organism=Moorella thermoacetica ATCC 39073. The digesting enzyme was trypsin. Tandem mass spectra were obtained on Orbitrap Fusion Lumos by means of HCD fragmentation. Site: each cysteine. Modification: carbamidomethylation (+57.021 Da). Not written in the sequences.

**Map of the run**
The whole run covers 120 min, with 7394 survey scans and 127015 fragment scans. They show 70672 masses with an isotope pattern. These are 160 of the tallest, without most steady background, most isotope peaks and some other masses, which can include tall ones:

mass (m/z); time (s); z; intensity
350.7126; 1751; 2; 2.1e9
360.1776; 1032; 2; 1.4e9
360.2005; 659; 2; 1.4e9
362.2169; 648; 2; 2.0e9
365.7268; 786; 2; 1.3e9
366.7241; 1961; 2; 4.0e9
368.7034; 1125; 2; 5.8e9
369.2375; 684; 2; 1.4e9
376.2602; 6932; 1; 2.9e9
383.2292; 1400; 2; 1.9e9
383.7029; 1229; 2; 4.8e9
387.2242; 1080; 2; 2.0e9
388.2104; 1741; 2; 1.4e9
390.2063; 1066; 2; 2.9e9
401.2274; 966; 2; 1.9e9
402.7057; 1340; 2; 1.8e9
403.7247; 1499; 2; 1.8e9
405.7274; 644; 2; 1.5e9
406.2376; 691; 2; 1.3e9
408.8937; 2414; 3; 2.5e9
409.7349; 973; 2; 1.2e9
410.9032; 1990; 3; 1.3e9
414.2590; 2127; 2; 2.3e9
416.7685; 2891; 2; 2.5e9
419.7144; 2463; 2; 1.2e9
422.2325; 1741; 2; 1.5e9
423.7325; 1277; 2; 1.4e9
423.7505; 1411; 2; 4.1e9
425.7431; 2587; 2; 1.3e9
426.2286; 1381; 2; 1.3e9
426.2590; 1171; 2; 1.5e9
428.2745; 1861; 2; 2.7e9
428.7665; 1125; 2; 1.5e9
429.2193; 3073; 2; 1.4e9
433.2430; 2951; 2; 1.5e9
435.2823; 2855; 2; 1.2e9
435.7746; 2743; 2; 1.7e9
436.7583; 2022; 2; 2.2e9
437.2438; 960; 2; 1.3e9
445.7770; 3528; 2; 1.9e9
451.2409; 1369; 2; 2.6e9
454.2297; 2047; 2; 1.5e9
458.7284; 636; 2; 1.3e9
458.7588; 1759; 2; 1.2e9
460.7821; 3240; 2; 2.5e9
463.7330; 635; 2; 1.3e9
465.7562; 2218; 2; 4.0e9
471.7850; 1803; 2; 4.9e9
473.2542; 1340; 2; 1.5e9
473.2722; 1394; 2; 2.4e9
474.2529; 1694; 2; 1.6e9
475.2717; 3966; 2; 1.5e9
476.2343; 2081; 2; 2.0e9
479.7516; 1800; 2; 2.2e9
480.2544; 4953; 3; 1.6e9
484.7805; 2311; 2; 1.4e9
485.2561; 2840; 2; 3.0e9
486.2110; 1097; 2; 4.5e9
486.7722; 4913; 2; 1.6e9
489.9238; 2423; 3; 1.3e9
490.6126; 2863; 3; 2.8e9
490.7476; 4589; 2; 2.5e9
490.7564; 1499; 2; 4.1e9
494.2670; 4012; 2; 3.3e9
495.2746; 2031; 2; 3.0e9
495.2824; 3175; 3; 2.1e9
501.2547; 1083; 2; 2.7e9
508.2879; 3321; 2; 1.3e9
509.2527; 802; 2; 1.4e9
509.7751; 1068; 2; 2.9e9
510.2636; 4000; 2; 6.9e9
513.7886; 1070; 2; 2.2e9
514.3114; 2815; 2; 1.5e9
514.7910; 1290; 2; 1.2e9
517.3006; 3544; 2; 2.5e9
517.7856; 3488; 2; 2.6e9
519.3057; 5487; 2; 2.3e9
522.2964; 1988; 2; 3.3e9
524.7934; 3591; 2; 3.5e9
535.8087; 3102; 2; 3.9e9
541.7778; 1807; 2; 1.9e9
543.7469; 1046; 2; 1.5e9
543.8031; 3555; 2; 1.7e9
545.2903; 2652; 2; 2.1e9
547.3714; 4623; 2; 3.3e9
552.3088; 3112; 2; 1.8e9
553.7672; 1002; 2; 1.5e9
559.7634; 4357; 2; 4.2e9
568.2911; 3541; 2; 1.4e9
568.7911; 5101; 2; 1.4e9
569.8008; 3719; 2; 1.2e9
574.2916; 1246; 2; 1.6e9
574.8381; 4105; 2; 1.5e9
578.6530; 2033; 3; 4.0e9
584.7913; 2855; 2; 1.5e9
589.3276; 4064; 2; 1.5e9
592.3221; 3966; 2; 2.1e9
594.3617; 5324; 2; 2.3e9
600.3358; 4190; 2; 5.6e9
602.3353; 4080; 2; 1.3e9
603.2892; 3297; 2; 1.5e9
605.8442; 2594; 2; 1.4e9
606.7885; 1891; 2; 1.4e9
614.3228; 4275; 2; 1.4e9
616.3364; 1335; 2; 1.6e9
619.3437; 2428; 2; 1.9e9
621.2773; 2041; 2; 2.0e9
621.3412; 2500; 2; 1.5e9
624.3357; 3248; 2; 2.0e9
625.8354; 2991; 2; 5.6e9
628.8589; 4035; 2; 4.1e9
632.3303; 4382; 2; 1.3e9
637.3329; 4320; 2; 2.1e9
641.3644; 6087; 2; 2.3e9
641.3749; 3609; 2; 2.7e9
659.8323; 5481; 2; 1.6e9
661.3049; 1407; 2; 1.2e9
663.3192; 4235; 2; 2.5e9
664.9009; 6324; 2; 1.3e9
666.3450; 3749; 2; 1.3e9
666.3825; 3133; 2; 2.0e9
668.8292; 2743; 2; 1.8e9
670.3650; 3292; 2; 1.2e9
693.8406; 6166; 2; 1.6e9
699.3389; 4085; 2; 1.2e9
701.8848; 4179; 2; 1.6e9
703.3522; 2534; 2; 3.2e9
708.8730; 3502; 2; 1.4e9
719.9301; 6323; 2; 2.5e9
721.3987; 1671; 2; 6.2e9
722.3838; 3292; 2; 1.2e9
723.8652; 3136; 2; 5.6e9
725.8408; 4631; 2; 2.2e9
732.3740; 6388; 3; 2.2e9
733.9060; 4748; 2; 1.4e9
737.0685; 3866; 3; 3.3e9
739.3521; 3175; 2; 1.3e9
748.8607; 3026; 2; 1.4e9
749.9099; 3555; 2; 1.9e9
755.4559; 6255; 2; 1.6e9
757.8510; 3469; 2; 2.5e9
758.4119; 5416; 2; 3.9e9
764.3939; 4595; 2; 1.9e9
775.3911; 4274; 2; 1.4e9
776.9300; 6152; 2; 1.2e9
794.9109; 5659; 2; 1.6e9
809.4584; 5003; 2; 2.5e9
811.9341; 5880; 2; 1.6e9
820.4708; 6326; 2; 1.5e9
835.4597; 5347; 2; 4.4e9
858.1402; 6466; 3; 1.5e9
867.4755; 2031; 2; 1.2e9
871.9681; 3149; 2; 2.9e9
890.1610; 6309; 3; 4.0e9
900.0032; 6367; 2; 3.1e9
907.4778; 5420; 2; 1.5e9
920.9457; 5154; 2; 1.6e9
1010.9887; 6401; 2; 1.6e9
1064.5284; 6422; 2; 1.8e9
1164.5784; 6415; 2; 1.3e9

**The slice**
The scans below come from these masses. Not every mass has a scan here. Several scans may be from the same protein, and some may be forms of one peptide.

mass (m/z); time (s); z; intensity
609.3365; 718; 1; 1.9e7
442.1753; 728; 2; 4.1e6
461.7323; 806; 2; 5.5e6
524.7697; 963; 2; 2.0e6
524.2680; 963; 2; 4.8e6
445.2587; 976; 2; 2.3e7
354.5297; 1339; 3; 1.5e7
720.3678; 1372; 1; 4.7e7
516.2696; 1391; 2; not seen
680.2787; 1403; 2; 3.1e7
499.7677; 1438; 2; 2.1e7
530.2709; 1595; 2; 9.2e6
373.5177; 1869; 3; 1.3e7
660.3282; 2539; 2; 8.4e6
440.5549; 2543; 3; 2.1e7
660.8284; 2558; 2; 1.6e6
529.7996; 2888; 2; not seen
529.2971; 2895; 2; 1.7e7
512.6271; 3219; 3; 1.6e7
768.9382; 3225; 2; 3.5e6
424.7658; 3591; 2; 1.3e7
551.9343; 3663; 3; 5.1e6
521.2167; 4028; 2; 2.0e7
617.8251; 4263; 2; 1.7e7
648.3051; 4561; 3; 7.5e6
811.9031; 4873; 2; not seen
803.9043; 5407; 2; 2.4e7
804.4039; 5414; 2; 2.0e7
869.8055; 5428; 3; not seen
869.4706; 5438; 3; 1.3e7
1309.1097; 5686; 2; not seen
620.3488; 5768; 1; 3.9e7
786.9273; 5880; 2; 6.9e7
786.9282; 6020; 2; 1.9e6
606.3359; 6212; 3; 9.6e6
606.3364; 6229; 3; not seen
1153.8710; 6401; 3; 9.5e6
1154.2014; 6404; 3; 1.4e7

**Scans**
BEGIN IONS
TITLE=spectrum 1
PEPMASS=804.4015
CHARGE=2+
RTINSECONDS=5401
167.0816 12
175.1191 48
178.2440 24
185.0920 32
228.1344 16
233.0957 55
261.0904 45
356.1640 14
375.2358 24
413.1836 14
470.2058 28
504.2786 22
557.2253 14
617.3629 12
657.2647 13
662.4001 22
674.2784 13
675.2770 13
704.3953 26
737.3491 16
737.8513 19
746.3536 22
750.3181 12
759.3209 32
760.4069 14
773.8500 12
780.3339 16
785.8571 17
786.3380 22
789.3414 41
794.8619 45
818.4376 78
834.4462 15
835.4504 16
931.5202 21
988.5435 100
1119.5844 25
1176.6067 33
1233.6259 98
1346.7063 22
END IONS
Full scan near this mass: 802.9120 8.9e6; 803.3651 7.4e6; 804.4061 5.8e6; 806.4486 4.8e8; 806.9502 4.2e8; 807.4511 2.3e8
Explained peaks: 175.1191 y1, 375.2358 y3, 504.2786 y4, 617.3629 y5, 704.3953 y6, 818.4376 y7, 931.5202 y8, 988.5435 y9, 1119.5844 y10, 1176.6067 y11, 1233.6259 y12, 1346.7063 y13, 261.0904 b2, 356.1640 b3-H2O, 413.1836 b4-H2O, 470.2058 b5-H2O, 233.0957 a2, 228.1344 int IN
Sequence: EMLGGMGINSIESLR with an M+1 precursor
P(correct): 0.99

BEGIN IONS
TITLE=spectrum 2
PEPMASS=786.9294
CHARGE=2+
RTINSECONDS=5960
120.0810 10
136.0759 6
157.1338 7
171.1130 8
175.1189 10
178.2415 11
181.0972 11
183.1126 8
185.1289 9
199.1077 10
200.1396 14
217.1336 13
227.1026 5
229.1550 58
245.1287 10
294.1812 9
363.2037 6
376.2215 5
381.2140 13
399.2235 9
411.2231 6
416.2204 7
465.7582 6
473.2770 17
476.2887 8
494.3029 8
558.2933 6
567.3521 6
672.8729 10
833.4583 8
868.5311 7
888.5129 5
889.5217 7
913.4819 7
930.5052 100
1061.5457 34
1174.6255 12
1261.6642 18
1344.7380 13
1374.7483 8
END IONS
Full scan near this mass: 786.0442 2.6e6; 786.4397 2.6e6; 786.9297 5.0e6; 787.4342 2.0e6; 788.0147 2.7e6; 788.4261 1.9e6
Explained peaks: 175.1189 y1, 833.4583 y7, 930.5052 y8, 465.7582 y8^2, 1061.5457 y9, 1174.6255 y10, 1261.6642 y11, 1374.7483 y12, 199.1077 b2, 399.2235 b4, 913.4819 y8-NH3, 181.0972 b2-H2O, 294.1812 b3-H2O, 381.2140 b4-H2O, 494.3029 b5-H2O, 171.1130 a2, 227.1026 int PE, 120.0810 Imm-F
Sequence: PTLSLMPPEFSVVR
P(correct): 0.99

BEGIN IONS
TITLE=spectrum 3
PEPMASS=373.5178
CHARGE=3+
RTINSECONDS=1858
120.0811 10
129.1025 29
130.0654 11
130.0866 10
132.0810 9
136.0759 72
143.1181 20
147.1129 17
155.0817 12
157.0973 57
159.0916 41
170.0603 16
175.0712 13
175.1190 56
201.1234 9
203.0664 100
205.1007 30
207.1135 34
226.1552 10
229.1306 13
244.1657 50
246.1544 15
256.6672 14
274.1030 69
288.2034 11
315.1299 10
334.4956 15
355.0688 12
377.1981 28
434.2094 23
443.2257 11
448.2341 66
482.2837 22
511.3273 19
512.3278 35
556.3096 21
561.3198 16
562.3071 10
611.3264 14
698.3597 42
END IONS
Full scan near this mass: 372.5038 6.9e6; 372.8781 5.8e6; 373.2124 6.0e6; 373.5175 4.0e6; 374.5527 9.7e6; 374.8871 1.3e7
Explained peaks: 175.1190 y1, 288.2034 y2, 482.2837 y4, 611.3264 y5, 698.3597 y6, 434.2094 y7-NH3^2, 207.1135 a2, 274.1030 int SEG, 136.0759 Imm-Y, 159.0916 Imm-W
Sequence: AYWSEGHLR
P(correct): 0.99

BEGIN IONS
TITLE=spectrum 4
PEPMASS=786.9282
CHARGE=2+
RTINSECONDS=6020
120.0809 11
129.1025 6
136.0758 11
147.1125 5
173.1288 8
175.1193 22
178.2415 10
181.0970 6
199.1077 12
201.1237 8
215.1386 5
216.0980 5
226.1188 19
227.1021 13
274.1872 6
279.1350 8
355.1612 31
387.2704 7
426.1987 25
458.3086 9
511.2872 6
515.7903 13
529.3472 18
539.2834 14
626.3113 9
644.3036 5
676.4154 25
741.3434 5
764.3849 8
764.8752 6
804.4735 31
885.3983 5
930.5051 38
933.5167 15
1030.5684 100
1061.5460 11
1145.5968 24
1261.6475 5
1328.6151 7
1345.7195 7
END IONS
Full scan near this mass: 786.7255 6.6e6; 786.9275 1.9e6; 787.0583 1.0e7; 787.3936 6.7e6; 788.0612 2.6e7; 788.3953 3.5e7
Same precursor as scan 2. The peaks in common include that scan's b2, y1, y8 and y9.
Explained peaks: 175.1193 y1, 274.1872 y2, 930.5051 y8, 1061.5460 y9, 199.1077 b2, 181.0970 b2-H2O, 120.0809 Imm-F
Sequence: PTLSLMPPEFSVVR
P(correct): 0.90

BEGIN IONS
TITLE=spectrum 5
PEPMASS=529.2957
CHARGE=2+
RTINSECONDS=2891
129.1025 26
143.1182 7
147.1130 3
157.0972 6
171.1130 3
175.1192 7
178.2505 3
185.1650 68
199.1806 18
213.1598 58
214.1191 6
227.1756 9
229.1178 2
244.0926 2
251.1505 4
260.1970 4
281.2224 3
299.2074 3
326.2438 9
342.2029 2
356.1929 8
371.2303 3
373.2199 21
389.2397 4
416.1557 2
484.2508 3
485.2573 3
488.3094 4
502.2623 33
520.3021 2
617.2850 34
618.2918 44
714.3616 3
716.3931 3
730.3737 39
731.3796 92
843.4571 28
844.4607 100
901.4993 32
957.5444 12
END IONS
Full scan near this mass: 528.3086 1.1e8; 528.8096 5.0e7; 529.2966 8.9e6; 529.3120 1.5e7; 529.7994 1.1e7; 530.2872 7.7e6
Explained peaks: 147.1130 y1, 260.1970 y2, 389.2397 y3, 488.3094 y4, 901.4993 y8, 157.0972 b2, 214.1191 b3, 371.2303 y3-H2O, 714.3616 y6-NH3, 129.1025 a2, 342.2029 int VEL
Sequence: GVGLNEVELK
P(correct): 0.90

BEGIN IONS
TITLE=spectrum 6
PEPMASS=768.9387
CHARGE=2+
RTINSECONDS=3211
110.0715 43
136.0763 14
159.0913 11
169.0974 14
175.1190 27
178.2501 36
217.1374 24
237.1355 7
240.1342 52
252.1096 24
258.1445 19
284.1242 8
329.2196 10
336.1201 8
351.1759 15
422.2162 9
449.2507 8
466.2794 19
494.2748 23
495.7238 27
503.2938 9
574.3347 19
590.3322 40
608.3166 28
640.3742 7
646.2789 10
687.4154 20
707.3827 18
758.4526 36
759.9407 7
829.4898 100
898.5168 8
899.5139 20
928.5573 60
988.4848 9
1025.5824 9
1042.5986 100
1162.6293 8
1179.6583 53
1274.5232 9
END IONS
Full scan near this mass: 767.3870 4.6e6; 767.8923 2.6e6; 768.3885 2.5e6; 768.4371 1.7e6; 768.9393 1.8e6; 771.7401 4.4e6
Explained peaks: 175.1190 y1, 503.2938 y5, 574.3347 y6, 687.4154 y7, 758.4526 y8, 829.4898 y9, 928.5573 y10, 1042.5986 y11, 1179.6583 y12, 590.3322 y12^2, 258.1445 b3, 494.2748 b5, 608.3166 b6, 707.3827 b7, 1025.5824 y11-NH3, 1162.6293 y12-NH3, 169.0974 b2-H2O, 240.1342 b3-H2O, 466.2794 a5, 237.1355 int VH, 252.1096 int HN, 351.1759 int VHN, 422.2162 int AVHN, 110.0715 Imm-H
Sequence: VSAVHNVAAIASGIAR with an M+1 precursor
P(correct): 0.99

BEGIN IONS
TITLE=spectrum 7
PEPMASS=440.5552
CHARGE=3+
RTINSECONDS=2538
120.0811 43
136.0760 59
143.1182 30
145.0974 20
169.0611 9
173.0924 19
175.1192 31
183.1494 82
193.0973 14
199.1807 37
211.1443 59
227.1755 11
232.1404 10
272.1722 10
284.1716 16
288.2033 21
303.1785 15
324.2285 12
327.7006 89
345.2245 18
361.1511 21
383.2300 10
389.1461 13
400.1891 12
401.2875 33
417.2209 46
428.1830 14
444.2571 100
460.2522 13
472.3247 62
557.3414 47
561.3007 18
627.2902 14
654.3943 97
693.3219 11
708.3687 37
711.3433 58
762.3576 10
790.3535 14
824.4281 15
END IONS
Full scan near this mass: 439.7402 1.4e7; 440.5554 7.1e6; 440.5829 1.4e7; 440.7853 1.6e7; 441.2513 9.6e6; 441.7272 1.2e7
Explained peaks: 175.1192 y1, 232.1404 y2, 303.1785 y3, 417.2209 y4, 627.2902 b6, 790.3535 b7, 762.3576 a7, 120.0811 Imm-F, 136.0760 Imm-Y
Sequence: FGVHADYLNAGR
P(correct): 0.99
Looks chimeric with: LLPIATPR (2+), giving 227.1755 b2, 272.1722 y2, 324.2285 b3, 444.2571 y4, 557.3414 y5, 654.3943 y6

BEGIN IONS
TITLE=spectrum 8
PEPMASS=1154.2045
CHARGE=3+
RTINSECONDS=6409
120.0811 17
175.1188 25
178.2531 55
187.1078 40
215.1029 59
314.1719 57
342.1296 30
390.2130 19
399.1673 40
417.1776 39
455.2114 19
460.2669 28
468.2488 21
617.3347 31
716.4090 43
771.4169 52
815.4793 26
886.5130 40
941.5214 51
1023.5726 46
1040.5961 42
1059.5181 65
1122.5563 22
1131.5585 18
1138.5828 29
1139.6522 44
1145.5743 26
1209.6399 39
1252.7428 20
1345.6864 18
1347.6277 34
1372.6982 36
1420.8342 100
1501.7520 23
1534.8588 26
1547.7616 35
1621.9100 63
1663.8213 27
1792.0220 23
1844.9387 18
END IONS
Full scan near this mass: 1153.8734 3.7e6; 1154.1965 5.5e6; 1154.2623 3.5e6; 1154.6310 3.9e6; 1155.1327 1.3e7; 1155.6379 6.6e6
Explained peaks: 175.1188 y1, 390.2130 y4, 617.3347 y6, 716.4090 y7, 815.4793 y8, 886.5130 y9, 1023.5726 y10, 1138.5828 y11, 1209.6399 y12, 1372.6982 y13, 1663.8213 y15, 1059.5181 y19^2, 417.1776 b4-H2O, 342.1296 int PED, 455.2114 int LPED, 120.0811 Imm-F
Sequence: EFGTMFNTGEGGLPEDLYQYADHAVVQVASGR with an M+2 precursor
P(correct): 0.75
Competing matches: EFGTMFN(deam)TGEGGLPEDLYQYADHAVVQVASGR with an M+1 precursor - 0.15

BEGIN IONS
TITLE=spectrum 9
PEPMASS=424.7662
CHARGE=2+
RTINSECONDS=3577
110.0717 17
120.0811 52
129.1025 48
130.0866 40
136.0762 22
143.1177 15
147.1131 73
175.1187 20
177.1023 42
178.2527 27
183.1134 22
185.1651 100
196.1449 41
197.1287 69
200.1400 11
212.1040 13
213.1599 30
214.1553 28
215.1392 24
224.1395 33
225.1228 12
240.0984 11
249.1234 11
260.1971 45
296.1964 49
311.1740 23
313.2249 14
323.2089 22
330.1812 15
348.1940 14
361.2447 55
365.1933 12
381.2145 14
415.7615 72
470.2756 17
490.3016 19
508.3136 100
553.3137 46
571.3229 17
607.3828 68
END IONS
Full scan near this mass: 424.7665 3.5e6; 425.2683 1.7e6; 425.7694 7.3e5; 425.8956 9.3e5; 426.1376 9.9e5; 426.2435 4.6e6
Explained peaks: 147.1131 y1, 260.1971 y2, 361.2447 y3, 508.3136 y4, 607.3828 y5, 129.1025 y1-H2O, 130.0866 y1-NH3, 490.3016 y4-H2O, 224.1395 b2-H2O, 225.1228 b2-NH3, 323.2089 b3-H2O, 470.2756 b4-H2O, 571.3229 b5-H2O, 214.1553 a2, 313.2249 a3, 415.7615 precursor-H2O^2, 185.1651 int LV-CO, 197.1287 int TL-H2O, 213.1599 int LV, 215.1392 int TL, 249.1234 int FT, 330.1812 int VFT-H2O, 348.1940 int VFT, 120.0811 Imm-F
Sequence: QLVFTLK
P(correct): 0.99

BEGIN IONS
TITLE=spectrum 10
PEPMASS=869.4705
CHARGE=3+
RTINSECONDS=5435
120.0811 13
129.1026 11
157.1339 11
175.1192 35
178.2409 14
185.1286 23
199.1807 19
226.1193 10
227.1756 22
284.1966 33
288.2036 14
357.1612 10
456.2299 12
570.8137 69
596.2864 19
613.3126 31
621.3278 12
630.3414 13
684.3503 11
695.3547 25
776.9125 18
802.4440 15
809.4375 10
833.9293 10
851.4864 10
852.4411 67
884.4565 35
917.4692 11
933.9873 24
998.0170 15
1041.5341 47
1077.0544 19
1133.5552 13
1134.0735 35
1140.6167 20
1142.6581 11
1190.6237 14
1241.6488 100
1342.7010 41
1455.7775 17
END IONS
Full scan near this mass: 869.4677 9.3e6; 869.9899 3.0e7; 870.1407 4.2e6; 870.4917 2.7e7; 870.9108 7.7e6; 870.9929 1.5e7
Explained peaks: 175.1192 y1, 288.2036 y2, 1140.6167 y9, 570.8137 y9^2, 1455.7775 y12, 776.9125 y13^2, 833.9293 y14^2, 884.4565 y15^2, 933.9873 y16^2, 998.0170 y17^2, 1041.5341 y18^2, 1077.0544 y19^2, 1134.0735 y20^2, 1190.6237 y21^2, 227.1756 b2, 199.1807 a2
Sequence: LLLNASQVTNPSIDPLREPMELR
P(correct): 0.99

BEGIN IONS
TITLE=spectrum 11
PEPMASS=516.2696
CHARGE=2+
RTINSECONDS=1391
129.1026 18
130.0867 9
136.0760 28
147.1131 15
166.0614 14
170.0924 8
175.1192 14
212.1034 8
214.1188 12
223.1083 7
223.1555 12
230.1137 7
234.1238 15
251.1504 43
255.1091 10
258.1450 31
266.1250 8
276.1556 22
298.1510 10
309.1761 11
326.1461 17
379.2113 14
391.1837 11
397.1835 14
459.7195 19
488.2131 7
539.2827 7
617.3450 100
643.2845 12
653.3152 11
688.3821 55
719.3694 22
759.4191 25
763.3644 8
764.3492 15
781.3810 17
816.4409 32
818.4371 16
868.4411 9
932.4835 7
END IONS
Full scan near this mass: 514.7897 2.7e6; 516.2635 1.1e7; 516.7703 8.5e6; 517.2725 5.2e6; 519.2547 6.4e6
Explained peaks: 175.1192 y1, 617.3450 y5, 309.1761 y5^2, 688.3821 y6, 759.4191 y7, 816.4409 y8, 255.1091 b4-H2O, 326.1461 b5-H2O, 397.1835 b6-H2O, 212.1034 int TGA-H2O, 230.1137 int TGA
Sequence: GGTGAAPTMIR
P(correct): 0.99

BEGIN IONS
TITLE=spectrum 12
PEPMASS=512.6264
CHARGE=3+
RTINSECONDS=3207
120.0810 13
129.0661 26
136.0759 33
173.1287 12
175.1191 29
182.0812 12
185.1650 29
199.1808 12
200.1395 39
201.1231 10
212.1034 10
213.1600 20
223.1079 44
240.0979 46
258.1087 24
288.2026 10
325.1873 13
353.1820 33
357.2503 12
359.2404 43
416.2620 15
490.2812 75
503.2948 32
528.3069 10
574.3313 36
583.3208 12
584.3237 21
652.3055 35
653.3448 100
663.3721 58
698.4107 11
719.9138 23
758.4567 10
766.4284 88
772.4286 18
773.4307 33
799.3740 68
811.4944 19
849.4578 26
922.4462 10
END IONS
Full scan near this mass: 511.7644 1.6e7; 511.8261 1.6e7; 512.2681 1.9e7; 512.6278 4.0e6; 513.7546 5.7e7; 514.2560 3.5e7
Explained peaks: 175.1191 y1, 359.2404 y3, 416.2620 y4, 503.2948 y5, 574.3313 y6, 758.4567 y8, 849.4578 b9
Sequence: VSAVHNVAAIASGIAR
P(correct): 0.90

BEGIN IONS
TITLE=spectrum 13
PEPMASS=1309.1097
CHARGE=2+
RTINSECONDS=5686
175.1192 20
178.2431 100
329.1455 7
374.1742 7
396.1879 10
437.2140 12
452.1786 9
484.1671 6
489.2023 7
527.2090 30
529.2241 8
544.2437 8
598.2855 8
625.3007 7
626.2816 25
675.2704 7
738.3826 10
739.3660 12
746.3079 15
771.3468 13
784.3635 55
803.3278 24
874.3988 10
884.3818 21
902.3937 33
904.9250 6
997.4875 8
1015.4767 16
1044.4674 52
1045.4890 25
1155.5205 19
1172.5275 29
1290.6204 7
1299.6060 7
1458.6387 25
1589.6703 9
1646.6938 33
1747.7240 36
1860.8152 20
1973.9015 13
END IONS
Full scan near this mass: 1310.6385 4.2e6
Explained peaks: 175.1192 y1, 437.2140 y3, 784.3635 y6, 1044.4674 y8, 1172.5275 y9, 1458.6387 y12, 1589.6703 y13, 1646.6938 y14, 1747.7240 y15, 1860.8152 y16, 1973.9015 y17, 329.1455 b3, 544.2437 b6, 1155.5205 y9-NH3, 527.2090 b6-NH3, 625.3007 b7-H2O, 626.2816 b7-NH3, 738.3826 b8-H2O, 739.3660 b8-NH3, 1299.6060 precursor-H2O^2
Sequence: QAETGGVLLTGMGNDQPYPSYFDR with an M+1 precursor
P(correct): 0.99

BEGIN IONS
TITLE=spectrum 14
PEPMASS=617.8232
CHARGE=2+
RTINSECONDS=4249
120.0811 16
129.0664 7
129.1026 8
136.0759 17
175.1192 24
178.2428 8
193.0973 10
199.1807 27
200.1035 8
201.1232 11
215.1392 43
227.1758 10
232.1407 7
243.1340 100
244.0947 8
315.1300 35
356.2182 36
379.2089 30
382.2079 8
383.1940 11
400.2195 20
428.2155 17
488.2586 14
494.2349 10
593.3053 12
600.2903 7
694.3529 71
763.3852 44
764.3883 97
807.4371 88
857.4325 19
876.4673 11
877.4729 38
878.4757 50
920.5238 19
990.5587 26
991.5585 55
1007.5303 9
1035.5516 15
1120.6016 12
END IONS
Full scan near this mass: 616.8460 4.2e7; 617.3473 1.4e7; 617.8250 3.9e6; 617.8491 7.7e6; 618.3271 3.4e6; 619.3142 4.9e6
Explained peaks: 175.1192 y1, 379.2089 y3, 494.2349 y4, 593.3053 y5, 694.3529 y6, 807.4371 y7, 920.5238 y8, 1035.5516 y9, 129.0664 b2, 200.1035 b3, 315.1300 b4, 428.2155 b5, 400.2195 a5, 244.0947 int GAD, 120.0811 Imm-F
Sequence: AGADIITVDGFR
P(correct): 0.99
Looks chimeric with: LELIFQNAAGR (2+), giving 232.1407 y2, 243.1340 b2, 356.2182 b3, 488.2586 y5, 763.3852 y7, 876.4673 y8

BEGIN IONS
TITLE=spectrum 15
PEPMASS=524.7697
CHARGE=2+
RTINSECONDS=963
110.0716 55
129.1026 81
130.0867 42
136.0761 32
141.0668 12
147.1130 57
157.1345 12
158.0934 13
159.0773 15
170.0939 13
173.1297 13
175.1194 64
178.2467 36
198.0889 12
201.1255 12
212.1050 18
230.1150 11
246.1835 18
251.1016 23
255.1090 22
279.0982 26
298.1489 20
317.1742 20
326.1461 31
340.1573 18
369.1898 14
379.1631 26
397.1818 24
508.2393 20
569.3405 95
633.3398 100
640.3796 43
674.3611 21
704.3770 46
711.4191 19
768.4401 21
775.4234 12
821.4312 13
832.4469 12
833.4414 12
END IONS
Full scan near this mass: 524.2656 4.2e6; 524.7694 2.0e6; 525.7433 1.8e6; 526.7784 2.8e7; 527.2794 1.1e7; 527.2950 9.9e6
Explained peaks: 175.1194 y1, 633.3398 y5, 317.1742 y5^2, 704.3770 y6, 775.4234 y7, 158.0934 y1-NH3, 569.3405 y5-CH4SO, 640.3796 y6-CH4SO, 711.4191 y7-CH4SO, 768.4401 y8-CH4SO, 198.0889 b3-H2O, 255.1090 b4-H2O, 326.1461 b5-H2O, 397.1818 b6-H2O, 212.1050 int TGA-H2O, 230.1150 int TGA
Sequence: GGTGAAPTM(ox)IR with an M+1 precursor
P(correct): 0.99

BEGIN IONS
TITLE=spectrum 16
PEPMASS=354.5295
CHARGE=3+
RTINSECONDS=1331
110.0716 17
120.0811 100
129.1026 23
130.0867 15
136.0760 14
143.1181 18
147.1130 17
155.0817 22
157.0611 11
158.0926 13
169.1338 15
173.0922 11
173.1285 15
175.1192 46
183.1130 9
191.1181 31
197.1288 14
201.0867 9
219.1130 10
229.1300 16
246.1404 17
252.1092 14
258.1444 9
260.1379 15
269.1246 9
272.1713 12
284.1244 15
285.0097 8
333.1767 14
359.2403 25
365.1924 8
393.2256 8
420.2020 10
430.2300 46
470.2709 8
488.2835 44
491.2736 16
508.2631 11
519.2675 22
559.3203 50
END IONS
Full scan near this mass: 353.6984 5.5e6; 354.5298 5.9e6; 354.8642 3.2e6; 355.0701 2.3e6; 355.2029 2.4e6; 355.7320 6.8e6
Explained peaks: 147.1130 y1, 333.1767 y3, 430.2300 y4, 155.0817 b2, 519.2675 b6, 260.1379 b6^2, 129.1026 y1-H2O, 130.0867 y1-NH3, 258.1444 y2-H2O, 491.2736 a6, 252.1092 int GGH, 284.1244 int PGE, 365.1924 int IGGH, 110.0716 Imm-H
Sequence: PGIGGHLPGEK
P(correct): 0.99

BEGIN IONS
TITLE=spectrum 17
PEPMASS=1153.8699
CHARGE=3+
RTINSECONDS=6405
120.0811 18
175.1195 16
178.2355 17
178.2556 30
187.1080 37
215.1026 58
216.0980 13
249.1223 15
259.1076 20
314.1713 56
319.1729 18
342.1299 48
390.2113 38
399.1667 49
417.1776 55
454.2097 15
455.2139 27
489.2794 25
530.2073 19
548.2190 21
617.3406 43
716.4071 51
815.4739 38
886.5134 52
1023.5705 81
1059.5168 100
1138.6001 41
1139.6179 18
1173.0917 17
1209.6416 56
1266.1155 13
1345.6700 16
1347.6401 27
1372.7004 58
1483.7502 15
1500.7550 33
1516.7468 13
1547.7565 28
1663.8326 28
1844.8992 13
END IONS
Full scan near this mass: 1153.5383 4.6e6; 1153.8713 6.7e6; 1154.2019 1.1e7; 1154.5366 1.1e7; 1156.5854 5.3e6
Explained peaks: 175.1195 y1, 319.1729 y3, 390.2113 y4, 489.2794 y5, 617.3406 y6, 716.4071 y7, 815.4739 y8, 886.5134 y9, 1023.5705 y10, 1138.6001 y11, 1209.6416 y12, 1372.7004 y13, 1500.7550 y14, 1663.8326 y15, 1059.5168 y19^2, 1173.0917 y22^2, 1266.1155 y24^2, 259.1076 b2-H2O, 417.1776 b4-H2O, 548.2190 b5-H2O, 249.1223 a2, 216.0980 int NT, 342.1299 int PED, 455.2139 int LPED, 120.0811 Imm-F
Sequence: EFGTMFNTGEGGLPEDLYQYADHAVVQVASGR with an M+1 precursor
P(correct): 0.80
Competing matches: EFGTMFN(deam)TGEGGLPEDLYQYADHAVVQVASGR - 0.15

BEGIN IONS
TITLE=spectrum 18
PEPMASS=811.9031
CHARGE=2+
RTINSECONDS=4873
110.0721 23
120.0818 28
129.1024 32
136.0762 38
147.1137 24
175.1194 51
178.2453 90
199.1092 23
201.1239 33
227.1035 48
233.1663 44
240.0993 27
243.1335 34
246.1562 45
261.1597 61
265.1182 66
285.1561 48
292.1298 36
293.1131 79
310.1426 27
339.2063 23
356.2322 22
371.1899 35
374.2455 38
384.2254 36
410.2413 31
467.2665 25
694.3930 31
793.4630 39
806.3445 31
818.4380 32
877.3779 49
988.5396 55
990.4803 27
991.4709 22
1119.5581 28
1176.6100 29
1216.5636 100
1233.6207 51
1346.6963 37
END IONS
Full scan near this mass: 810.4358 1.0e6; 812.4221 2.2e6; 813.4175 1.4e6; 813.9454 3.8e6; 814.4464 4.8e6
Explained peaks: 175.1194 y1, 818.4380 y7, 988.5396 y9, 1176.6100 y11, 1233.6207 y12, 1346.6963 y13
Sequence: EM(ox)LGGMGINSIESLR
P(correct): 0.90

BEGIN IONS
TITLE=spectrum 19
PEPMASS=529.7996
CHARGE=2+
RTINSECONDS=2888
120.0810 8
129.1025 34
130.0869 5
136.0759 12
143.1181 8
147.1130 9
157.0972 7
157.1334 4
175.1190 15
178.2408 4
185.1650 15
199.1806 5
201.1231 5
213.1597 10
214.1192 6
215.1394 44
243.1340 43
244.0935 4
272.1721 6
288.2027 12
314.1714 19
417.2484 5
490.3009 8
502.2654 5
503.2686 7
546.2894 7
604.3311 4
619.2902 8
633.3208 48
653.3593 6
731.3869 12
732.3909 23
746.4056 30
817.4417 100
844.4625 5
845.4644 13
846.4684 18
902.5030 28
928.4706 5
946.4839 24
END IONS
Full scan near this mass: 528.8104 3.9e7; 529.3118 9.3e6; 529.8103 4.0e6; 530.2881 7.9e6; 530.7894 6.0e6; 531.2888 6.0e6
Explained peaks: 147.1130 y1, 731.3869 y6, 157.0972 b2, 214.1192 b3, 130.0869 y1-NH3, 129.1025 a2, 732.3909 y6 isotope
Sequence: GVGLNEVELK with an M+1 precursor
P(correct): 0.70

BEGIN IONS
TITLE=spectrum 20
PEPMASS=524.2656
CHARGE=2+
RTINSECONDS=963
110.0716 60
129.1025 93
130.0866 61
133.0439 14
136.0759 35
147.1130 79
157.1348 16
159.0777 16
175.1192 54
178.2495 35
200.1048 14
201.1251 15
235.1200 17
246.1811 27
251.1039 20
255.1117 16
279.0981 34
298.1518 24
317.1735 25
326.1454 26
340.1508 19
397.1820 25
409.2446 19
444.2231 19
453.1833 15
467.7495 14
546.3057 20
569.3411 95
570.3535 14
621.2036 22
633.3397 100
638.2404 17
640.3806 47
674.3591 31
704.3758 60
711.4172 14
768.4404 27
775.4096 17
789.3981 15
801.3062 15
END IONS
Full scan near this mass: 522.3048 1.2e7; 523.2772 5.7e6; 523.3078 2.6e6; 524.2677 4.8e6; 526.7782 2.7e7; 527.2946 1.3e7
Compared with scan 11, this peptide measures about 15.99 Da heavier. Recurring here: that scan's y1. Moved by the same mass, divided by the ion's charge: scan 11's y5 to 633.3397, y5^2 to 317.1735, y6 to 704.3758, y7 to 775.4096.
Explained peaks: 175.1192 y1, 633.3397 y5, 317.1735 y5^2, 704.3758 y6, 775.4096 y7, 569.3411 y5-CH4SO, 640.3806 y6-CH4SO, 711.4172 y7-CH4SO, 768.4404 y8-CH4SO, 255.1117 b4-H2O, 326.1454 b5-H2O, 397.1820 b6-H2O, 200.1048 int GAA
Sequence: GGTGAAPTM(ox)IR
P(correct): 0.90

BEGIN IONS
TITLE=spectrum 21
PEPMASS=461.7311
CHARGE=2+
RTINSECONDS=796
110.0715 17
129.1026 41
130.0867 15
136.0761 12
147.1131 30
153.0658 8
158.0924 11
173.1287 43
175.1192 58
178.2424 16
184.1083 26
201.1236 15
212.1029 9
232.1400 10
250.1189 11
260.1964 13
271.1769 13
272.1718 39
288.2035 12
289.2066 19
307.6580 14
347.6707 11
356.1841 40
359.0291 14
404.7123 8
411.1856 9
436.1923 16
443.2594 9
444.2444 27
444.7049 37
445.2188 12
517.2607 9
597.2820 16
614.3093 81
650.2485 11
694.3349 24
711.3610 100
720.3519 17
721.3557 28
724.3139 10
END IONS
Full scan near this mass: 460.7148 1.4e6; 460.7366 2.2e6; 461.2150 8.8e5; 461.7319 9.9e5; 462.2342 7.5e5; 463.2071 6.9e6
Explained peaks: 517.2607 y4, 614.3093 y5, 307.6580 y5^2, 711.3610 y6, 356.1841 y6^2, 404.7123 y7^2, 212.1029 b2, 597.2820 y5-NH3, 694.3349 y6-NH3, 347.6707 y6-NH3^2, 184.1083 a2
Sequence: NPPPMRPN
P(correct): 0.98

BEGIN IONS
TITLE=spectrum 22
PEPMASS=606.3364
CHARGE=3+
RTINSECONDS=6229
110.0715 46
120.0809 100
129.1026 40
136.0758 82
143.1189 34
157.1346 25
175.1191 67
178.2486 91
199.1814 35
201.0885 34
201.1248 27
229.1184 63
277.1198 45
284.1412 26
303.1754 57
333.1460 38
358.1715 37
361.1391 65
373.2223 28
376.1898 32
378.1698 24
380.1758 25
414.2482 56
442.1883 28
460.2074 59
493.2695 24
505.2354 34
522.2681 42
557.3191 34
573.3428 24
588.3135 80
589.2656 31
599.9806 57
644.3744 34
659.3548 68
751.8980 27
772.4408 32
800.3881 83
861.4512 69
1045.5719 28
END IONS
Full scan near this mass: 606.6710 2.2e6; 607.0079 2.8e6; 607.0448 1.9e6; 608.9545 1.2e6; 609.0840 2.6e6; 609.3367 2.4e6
Explained peaks: 175.1191 y1, 303.1754 y2, 588.3135 y5, 659.3548 y6, 772.4408 y7, 522.2681 b5, 861.4512 b8, 1045.5719 b10, 110.0715 Imm-H
Sequence: DHVGIPIELAIAAVDQR
P(correct): 0.90

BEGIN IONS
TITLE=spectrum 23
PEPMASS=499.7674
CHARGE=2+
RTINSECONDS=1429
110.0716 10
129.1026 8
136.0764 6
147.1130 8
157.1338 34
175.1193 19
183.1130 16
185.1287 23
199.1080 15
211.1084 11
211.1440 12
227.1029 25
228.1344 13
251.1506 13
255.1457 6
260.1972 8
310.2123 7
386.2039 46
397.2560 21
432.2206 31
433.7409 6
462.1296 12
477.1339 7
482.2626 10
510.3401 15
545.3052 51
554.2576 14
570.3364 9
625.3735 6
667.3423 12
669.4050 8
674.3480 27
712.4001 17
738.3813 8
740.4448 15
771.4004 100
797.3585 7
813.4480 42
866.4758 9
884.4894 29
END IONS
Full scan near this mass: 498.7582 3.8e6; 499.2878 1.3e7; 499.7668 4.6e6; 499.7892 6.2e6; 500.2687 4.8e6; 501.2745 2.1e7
Explained peaks: 175.1193 y1, 432.2206 y4, 545.3052 y5, 674.3480 y6, 771.4004 y7, 386.2039 y7^2, 228.1344 b2, 211.1084 b2-NH3, 199.1080 int PE-CO, 227.1029 int PE
Sequence: LNPEIGAER
P(correct): 0.99

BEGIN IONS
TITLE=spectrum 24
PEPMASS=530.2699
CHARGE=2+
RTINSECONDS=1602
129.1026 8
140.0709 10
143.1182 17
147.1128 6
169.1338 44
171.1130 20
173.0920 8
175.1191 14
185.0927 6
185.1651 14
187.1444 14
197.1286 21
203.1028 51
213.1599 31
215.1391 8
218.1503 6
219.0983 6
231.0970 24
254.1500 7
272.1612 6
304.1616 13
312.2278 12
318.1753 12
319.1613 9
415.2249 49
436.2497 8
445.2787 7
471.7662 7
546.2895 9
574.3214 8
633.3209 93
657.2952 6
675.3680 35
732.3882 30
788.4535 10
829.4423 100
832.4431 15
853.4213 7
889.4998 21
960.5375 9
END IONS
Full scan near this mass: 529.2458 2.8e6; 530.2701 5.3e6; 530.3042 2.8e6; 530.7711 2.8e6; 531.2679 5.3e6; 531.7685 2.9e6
Explained peaks: 175.1191 y1, 304.1616 y2, 546.2895 y4, 633.3209 y5, 732.3882 y6, 829.4423 y7, 415.2249 y7^2, 231.0970 b2, 203.1028 a2, 169.1338 int PV-CO, 197.1286 int PV
Sequence: TEPVSLEER
P(correct): 0.99
Looks chimeric with: VATLTEAGVAK (2+), giving 147.1128 y1, 171.1130 b2, 218.1503 y2, 272.1612 b3, 445.2787 y5, 574.3214 y6, 675.3680 y7, 788.4535 y8, 889.4998 y9, 960.5375 y10

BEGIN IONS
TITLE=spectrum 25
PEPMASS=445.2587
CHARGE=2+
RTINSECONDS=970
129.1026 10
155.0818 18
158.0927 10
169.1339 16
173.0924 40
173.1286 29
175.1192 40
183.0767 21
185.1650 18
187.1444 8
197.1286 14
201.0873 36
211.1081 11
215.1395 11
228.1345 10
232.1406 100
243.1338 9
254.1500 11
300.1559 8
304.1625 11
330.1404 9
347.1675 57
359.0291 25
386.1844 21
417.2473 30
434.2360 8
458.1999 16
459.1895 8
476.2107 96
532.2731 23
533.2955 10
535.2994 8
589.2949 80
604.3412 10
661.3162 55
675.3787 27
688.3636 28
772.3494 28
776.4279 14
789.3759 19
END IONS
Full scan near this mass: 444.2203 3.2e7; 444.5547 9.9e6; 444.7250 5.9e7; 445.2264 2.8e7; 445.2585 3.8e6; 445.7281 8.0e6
Explained peaks: 175.1192 y1, 434.2360 y4, 604.3412 y6, 675.3787 y7, 776.4279 y8, 215.1395 b2, 158.0927 y1-NH3, 197.1286 b2-H2O, 187.1444 a2
Sequence: ITAAVSATR
P(correct): 0.99

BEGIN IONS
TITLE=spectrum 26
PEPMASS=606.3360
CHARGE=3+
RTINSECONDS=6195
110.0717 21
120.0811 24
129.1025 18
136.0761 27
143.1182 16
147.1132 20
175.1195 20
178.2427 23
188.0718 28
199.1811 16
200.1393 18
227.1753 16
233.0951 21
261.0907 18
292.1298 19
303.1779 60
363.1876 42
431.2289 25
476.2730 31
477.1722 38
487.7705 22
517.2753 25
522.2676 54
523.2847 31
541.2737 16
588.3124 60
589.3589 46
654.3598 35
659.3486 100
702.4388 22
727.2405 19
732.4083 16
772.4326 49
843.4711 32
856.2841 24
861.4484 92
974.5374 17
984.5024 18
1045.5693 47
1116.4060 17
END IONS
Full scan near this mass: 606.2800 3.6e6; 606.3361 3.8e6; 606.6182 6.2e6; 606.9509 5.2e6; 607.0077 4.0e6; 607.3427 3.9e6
The same precursor as scan 22. The peaks in common include that scan's b5, b8, b10, y1, y2, y5, y6 and y7.
Explained peaks: 175.1195 y1, 303.1779 y2, 517.2753 y4, 588.3124 y5, 659.3486 y6, 772.4326 y7, 843.4711 y8, 522.2676 b5, 732.4083 b7, 861.4484 b8, 431.2289 b8^2, 974.5374 b9, 487.7705 b9^2, 1045.5693 b10, 523.2847 b10^2, 110.0717 Imm-H
Sequence: DHVGIPIELAIAAVDQR
P(correct): 0.99

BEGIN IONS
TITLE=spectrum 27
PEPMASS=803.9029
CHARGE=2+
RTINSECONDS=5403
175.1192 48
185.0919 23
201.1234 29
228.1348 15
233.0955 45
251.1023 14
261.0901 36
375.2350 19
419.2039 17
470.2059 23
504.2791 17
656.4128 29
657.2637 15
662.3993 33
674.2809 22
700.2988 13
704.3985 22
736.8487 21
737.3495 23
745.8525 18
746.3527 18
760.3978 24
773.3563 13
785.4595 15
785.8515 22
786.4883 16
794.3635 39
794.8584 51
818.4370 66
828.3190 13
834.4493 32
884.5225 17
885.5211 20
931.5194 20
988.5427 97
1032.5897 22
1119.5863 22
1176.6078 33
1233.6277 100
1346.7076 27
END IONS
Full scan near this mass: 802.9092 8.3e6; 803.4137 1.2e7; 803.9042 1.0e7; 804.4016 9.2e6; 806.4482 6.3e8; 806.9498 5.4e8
Compared with scan 18, the neutral mass is about 16.00 Da lighter. Shared peaks include scan 18's y1, y7, y9, y11, y12 and y13.
Explained peaks: 175.1192 y1, 375.2350 y3, 504.2791 y4, 704.3985 y6, 818.4370 y7, 931.5194 y8, 988.5427 y9, 1119.5863 y10, 1176.6078 y11, 1233.6277 y12, 1346.7076 y13, 261.0901 b2, 470.2059 b5-H2O, 233.0955 a2, 201.1234 int SI, 228.1348 int IN
Sequence: EMLGGMGINSIESLR
P(correct): 0.99

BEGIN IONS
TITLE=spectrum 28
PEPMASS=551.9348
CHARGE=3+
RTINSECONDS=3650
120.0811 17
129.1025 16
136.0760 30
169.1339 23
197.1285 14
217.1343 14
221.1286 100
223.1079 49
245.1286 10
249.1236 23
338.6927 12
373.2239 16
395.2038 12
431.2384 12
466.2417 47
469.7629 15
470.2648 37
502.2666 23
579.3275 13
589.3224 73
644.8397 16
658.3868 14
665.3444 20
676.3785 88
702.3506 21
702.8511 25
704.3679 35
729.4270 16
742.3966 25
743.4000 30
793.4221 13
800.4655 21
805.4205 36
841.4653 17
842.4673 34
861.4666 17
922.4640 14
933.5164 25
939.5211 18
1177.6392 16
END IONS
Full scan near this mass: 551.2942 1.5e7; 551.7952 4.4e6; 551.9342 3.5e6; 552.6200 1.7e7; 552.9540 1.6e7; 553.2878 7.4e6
Explained peaks: 793.4221 y7, 922.4640 y8, 702.3506 y13^2, 704.3679 y6-H2O, 223.1079 a2, 120.0811 Imm-F, 136.0760 Imm-Y, 702.8511 y13^2 isotope
Sequence: SYGSISHEAFESLAR
P(correct): 0.60

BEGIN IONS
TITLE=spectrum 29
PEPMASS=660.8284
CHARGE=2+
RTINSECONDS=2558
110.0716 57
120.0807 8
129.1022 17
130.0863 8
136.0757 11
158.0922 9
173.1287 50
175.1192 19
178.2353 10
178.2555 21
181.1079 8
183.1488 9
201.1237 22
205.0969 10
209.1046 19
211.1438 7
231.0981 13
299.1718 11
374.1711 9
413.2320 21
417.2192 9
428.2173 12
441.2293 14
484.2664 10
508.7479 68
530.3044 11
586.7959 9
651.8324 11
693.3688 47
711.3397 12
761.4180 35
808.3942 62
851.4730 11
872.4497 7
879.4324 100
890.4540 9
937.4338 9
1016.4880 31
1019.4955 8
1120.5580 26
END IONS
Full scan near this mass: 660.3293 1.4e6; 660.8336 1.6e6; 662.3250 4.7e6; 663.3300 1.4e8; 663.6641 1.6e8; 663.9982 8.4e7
Explained peaks: 175.1192 y1, 417.2192 y4, 530.3044 y5, 693.3688 y6, 808.3942 y7, 879.4324 y8, 1016.4880 y9, 508.7479 y9^2, 586.7959 y11^2, 205.0969 b2, 441.2293 b4, 158.0922 y1-NH3, 413.2320 a4, 181.1079 int HA-CO, 209.1046 int HA, 299.1718 int LNA, 110.0716 Imm-H, 120.0807 Imm-F, 136.0757 Imm-Y
Sequence: FGVHADYLNAGR with an M+1 precursor
P(correct): 0.99

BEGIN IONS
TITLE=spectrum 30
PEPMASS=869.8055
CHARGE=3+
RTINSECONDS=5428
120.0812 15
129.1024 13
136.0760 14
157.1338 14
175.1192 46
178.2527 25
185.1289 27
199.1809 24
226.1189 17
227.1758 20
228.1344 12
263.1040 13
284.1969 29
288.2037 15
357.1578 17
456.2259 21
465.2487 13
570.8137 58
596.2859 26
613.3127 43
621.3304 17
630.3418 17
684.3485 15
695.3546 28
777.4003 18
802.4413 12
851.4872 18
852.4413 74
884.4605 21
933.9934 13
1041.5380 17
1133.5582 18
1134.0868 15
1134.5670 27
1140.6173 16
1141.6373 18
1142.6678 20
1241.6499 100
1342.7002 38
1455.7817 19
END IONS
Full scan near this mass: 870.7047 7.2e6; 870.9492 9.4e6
Explained peaks: 175.1192 y1, 288.2037 y2, 1140.6173 y9, 570.8137 y9^2, 884.4605 y15^2, 933.9934 y16^2, 1041.5380 y18^2, 1134.0868 y20^2, 227.1758 b2, 199.1809 a2
Sequence: LLLNASQVTNPSIDPLREPMELR with an M+1 precursor
P(correct): 0.85

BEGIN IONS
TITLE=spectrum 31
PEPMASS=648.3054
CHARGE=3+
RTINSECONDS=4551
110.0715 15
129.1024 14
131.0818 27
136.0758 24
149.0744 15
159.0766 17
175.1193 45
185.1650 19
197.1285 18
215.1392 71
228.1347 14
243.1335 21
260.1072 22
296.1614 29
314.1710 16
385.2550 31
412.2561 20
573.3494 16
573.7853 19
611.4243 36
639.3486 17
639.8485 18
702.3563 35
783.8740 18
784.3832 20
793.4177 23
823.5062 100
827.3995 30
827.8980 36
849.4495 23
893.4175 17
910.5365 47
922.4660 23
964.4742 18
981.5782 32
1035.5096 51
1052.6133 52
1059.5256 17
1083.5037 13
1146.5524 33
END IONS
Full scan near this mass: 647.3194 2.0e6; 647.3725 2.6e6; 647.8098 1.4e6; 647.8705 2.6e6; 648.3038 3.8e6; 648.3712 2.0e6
Explained peaks: 175.1193 y1, 793.4177 y7, 922.4660 y8, 1059.5256 y9, 1146.5524 y10, 573.7853 y10^2, 702.3563 y13^2, 783.8740 y14^2, 827.3995 y15^2, 159.0766 b2, 131.0818 a2, 110.0715 Imm-H, 136.0758 Imm-Y, 827.8980 y15^2 isotope
Sequence: SAMSYGSISHEAFESLAR
P(correct): 0.99

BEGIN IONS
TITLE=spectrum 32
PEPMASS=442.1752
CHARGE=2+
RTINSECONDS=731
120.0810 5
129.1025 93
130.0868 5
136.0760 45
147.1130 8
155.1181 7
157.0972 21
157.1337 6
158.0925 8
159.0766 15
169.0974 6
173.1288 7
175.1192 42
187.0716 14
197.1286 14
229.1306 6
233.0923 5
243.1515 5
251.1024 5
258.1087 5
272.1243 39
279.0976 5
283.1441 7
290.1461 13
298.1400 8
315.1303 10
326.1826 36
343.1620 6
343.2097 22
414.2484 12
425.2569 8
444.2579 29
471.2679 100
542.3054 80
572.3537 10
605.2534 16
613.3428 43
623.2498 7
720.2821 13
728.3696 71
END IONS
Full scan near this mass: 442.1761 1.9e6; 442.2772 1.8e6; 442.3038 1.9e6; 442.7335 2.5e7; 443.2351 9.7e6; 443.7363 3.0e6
Explained peaks: 175.1192 y1, 290.1461 y2, 605.2534 y5, 720.2821 y6, 279.0976 b2, 158.0925 y1-NH3, 251.1024 a2, 136.0760 Imm-Y
Sequence: YDAEDDR
P(correct): 0.98
Looks chimeric with: GVDAAGAPAR (2+), giving 157.0972 b2, 272.1243 b3, 343.1620 b4, 343.2097 y3, 414.2484 y4, 471.2679 y5, 542.3054 y6, 613.3428 y7, 728.3696 y8

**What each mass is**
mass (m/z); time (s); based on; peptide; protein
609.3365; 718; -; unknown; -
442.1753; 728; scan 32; YDAEDDR; glutamate synthase (NADPH) (Q2RIY3)
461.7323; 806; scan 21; NPPPMRPN; glutamate synthase (NADPH) (Q2RIY3)
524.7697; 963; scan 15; GGTGAAPTM(ox)IR with an M+1 precursor; glutamate synthase (NADPH) (Q2RIY3)
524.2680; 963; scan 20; GGTGAAPTM(ox)IR; glutamate synthase (NADPH) (Q2RIY3)
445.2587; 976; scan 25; ITAAVSATR; glutamate synthase (NADPH) (Q2RIY3)
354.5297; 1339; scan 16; PGIGGHLPGEK; glutamate synthase (NADPH) (Q2RIY3)
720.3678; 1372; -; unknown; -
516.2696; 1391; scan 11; GGTGAAPTMIR; glutamate synthase (NADPH) (Q2RIY3)
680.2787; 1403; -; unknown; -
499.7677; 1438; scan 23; LNPEIGAER; glutamate synthase (NADPH) (Q2RIY3)
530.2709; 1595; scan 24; TEPVSLEER; glutamate synthase (NADPH) (Q2RIY3)
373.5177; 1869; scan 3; AYWSEGHLR; glutamate synthase (NADPH) (Q2RIY3)
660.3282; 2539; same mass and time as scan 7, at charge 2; FGVHADYLNAGR; glutamate synthase (NADPH) (Q2RIY3)
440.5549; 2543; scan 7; FGVHADYLNAGR; glutamate synthase (NADPH) (Q2RIY3)
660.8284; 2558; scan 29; FGVHADYLNAGR with an M+1 precursor; glutamate synthase (NADPH) (Q2RIY3)
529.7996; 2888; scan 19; GVGLNEVELK with an M+1 precursor (uncertain); glutamate synthase (NADPH) (Q2RIY3), if the peptide is right
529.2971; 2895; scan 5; GVGLNEVELK; glutamate synthase (NADPH) (Q2RIY3)
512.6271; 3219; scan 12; VSAVHNVAAIASGIAR; glutamate synthase (NADPH) (Q2RIY3)
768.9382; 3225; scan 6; VSAVHNVAAIASGIAR with an M+1 precursor; glutamate synthase (NADPH) (Q2RIY3)
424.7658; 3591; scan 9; QLVFTLK; glutamate synthase (NADPH) (Q2RIY3)
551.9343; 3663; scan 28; SYGSISHEAFESLAR (uncertain); glutamate synthase (NADPH) (Q2RIY3), if the peptide is right
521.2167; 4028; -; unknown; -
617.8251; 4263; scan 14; AGADIITVDGFR; glutamate synthase (NADPH) (Q2RIY3)
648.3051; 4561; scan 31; SAMSYGSISHEAFESLAR; glutamate synthase (NADPH) (Q2RIY3)
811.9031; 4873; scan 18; EM(ox)LGGMGINSIESLR; glutamate synthase (NADPH) (Q2RIY3)
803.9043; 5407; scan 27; EMLGGMGINSIESLR; glutamate synthase (NADPH) (Q2RIY3)
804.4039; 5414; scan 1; EMLGGMGINSIESLR with an M+1 precursor; glutamate synthase (NADPH) (Q2RIY3)
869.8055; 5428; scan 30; LLLNASQVTNPSIDPLREPMELR with an M+1 precursor; glutamate synthase (NADPH) (Q2RIY3)
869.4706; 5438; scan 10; LLLNASQVTNPSIDPLREPMELR; glutamate synthase (NADPH) (Q2RIY3)
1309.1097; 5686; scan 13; QAETGGVLLTGMGNDQPYPSYFDR with an M+1 precursor; glutamate synthase (NADPH) (Q2RIY3)
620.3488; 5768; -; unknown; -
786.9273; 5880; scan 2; PTLSLMPPEFSVVR; glutamate synthase (NADPH) (Q2RIY3)
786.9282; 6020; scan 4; PTLSLMPPEFSVVR; glutamate synthase (NADPH) (Q2RIY3)
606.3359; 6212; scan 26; DHVGIPIELAIAAVDQR; glutamate synthase (NADPH) (Q2RIY3)
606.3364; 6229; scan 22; DHVGIPIELAIAAVDQR; glutamate synthase (NADPH) (Q2RIY3)
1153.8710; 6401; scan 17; EFGTMFNTGEGGLPEDLYQYADHAVVQVASGR with an M+1 precursor (uncertain); glutamate synthase (NADPH) (Q2RIY3)
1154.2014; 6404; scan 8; EFGTMFNTGEGGLPEDLYQYADHAVVQVASGR with an M+2 precursor (uncertain); glutamate synthase (NADPH) (Q2RIY3)

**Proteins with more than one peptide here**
- Scans 1, 2, 3, 4, 5, 6, 7, 8, 9, 10, 11, 12, 13, 14, 15, 16, 17, 18, 20, 21, 22, 23, 24, 25, 26, 27, 29, 30, 31 and 32: 20 peptides of glutamate synthase (NADPH) (Moth_1292, Q2RIY3). These scans cover residues 2-15, 37-43, 71-87, 92-138, 145-153, 171-188, 192-235, 247-266, 291-297, 310-365, 438-446, 460-474 and 482-491 of its 502 residues. Scans 19 and 28 may belong here too.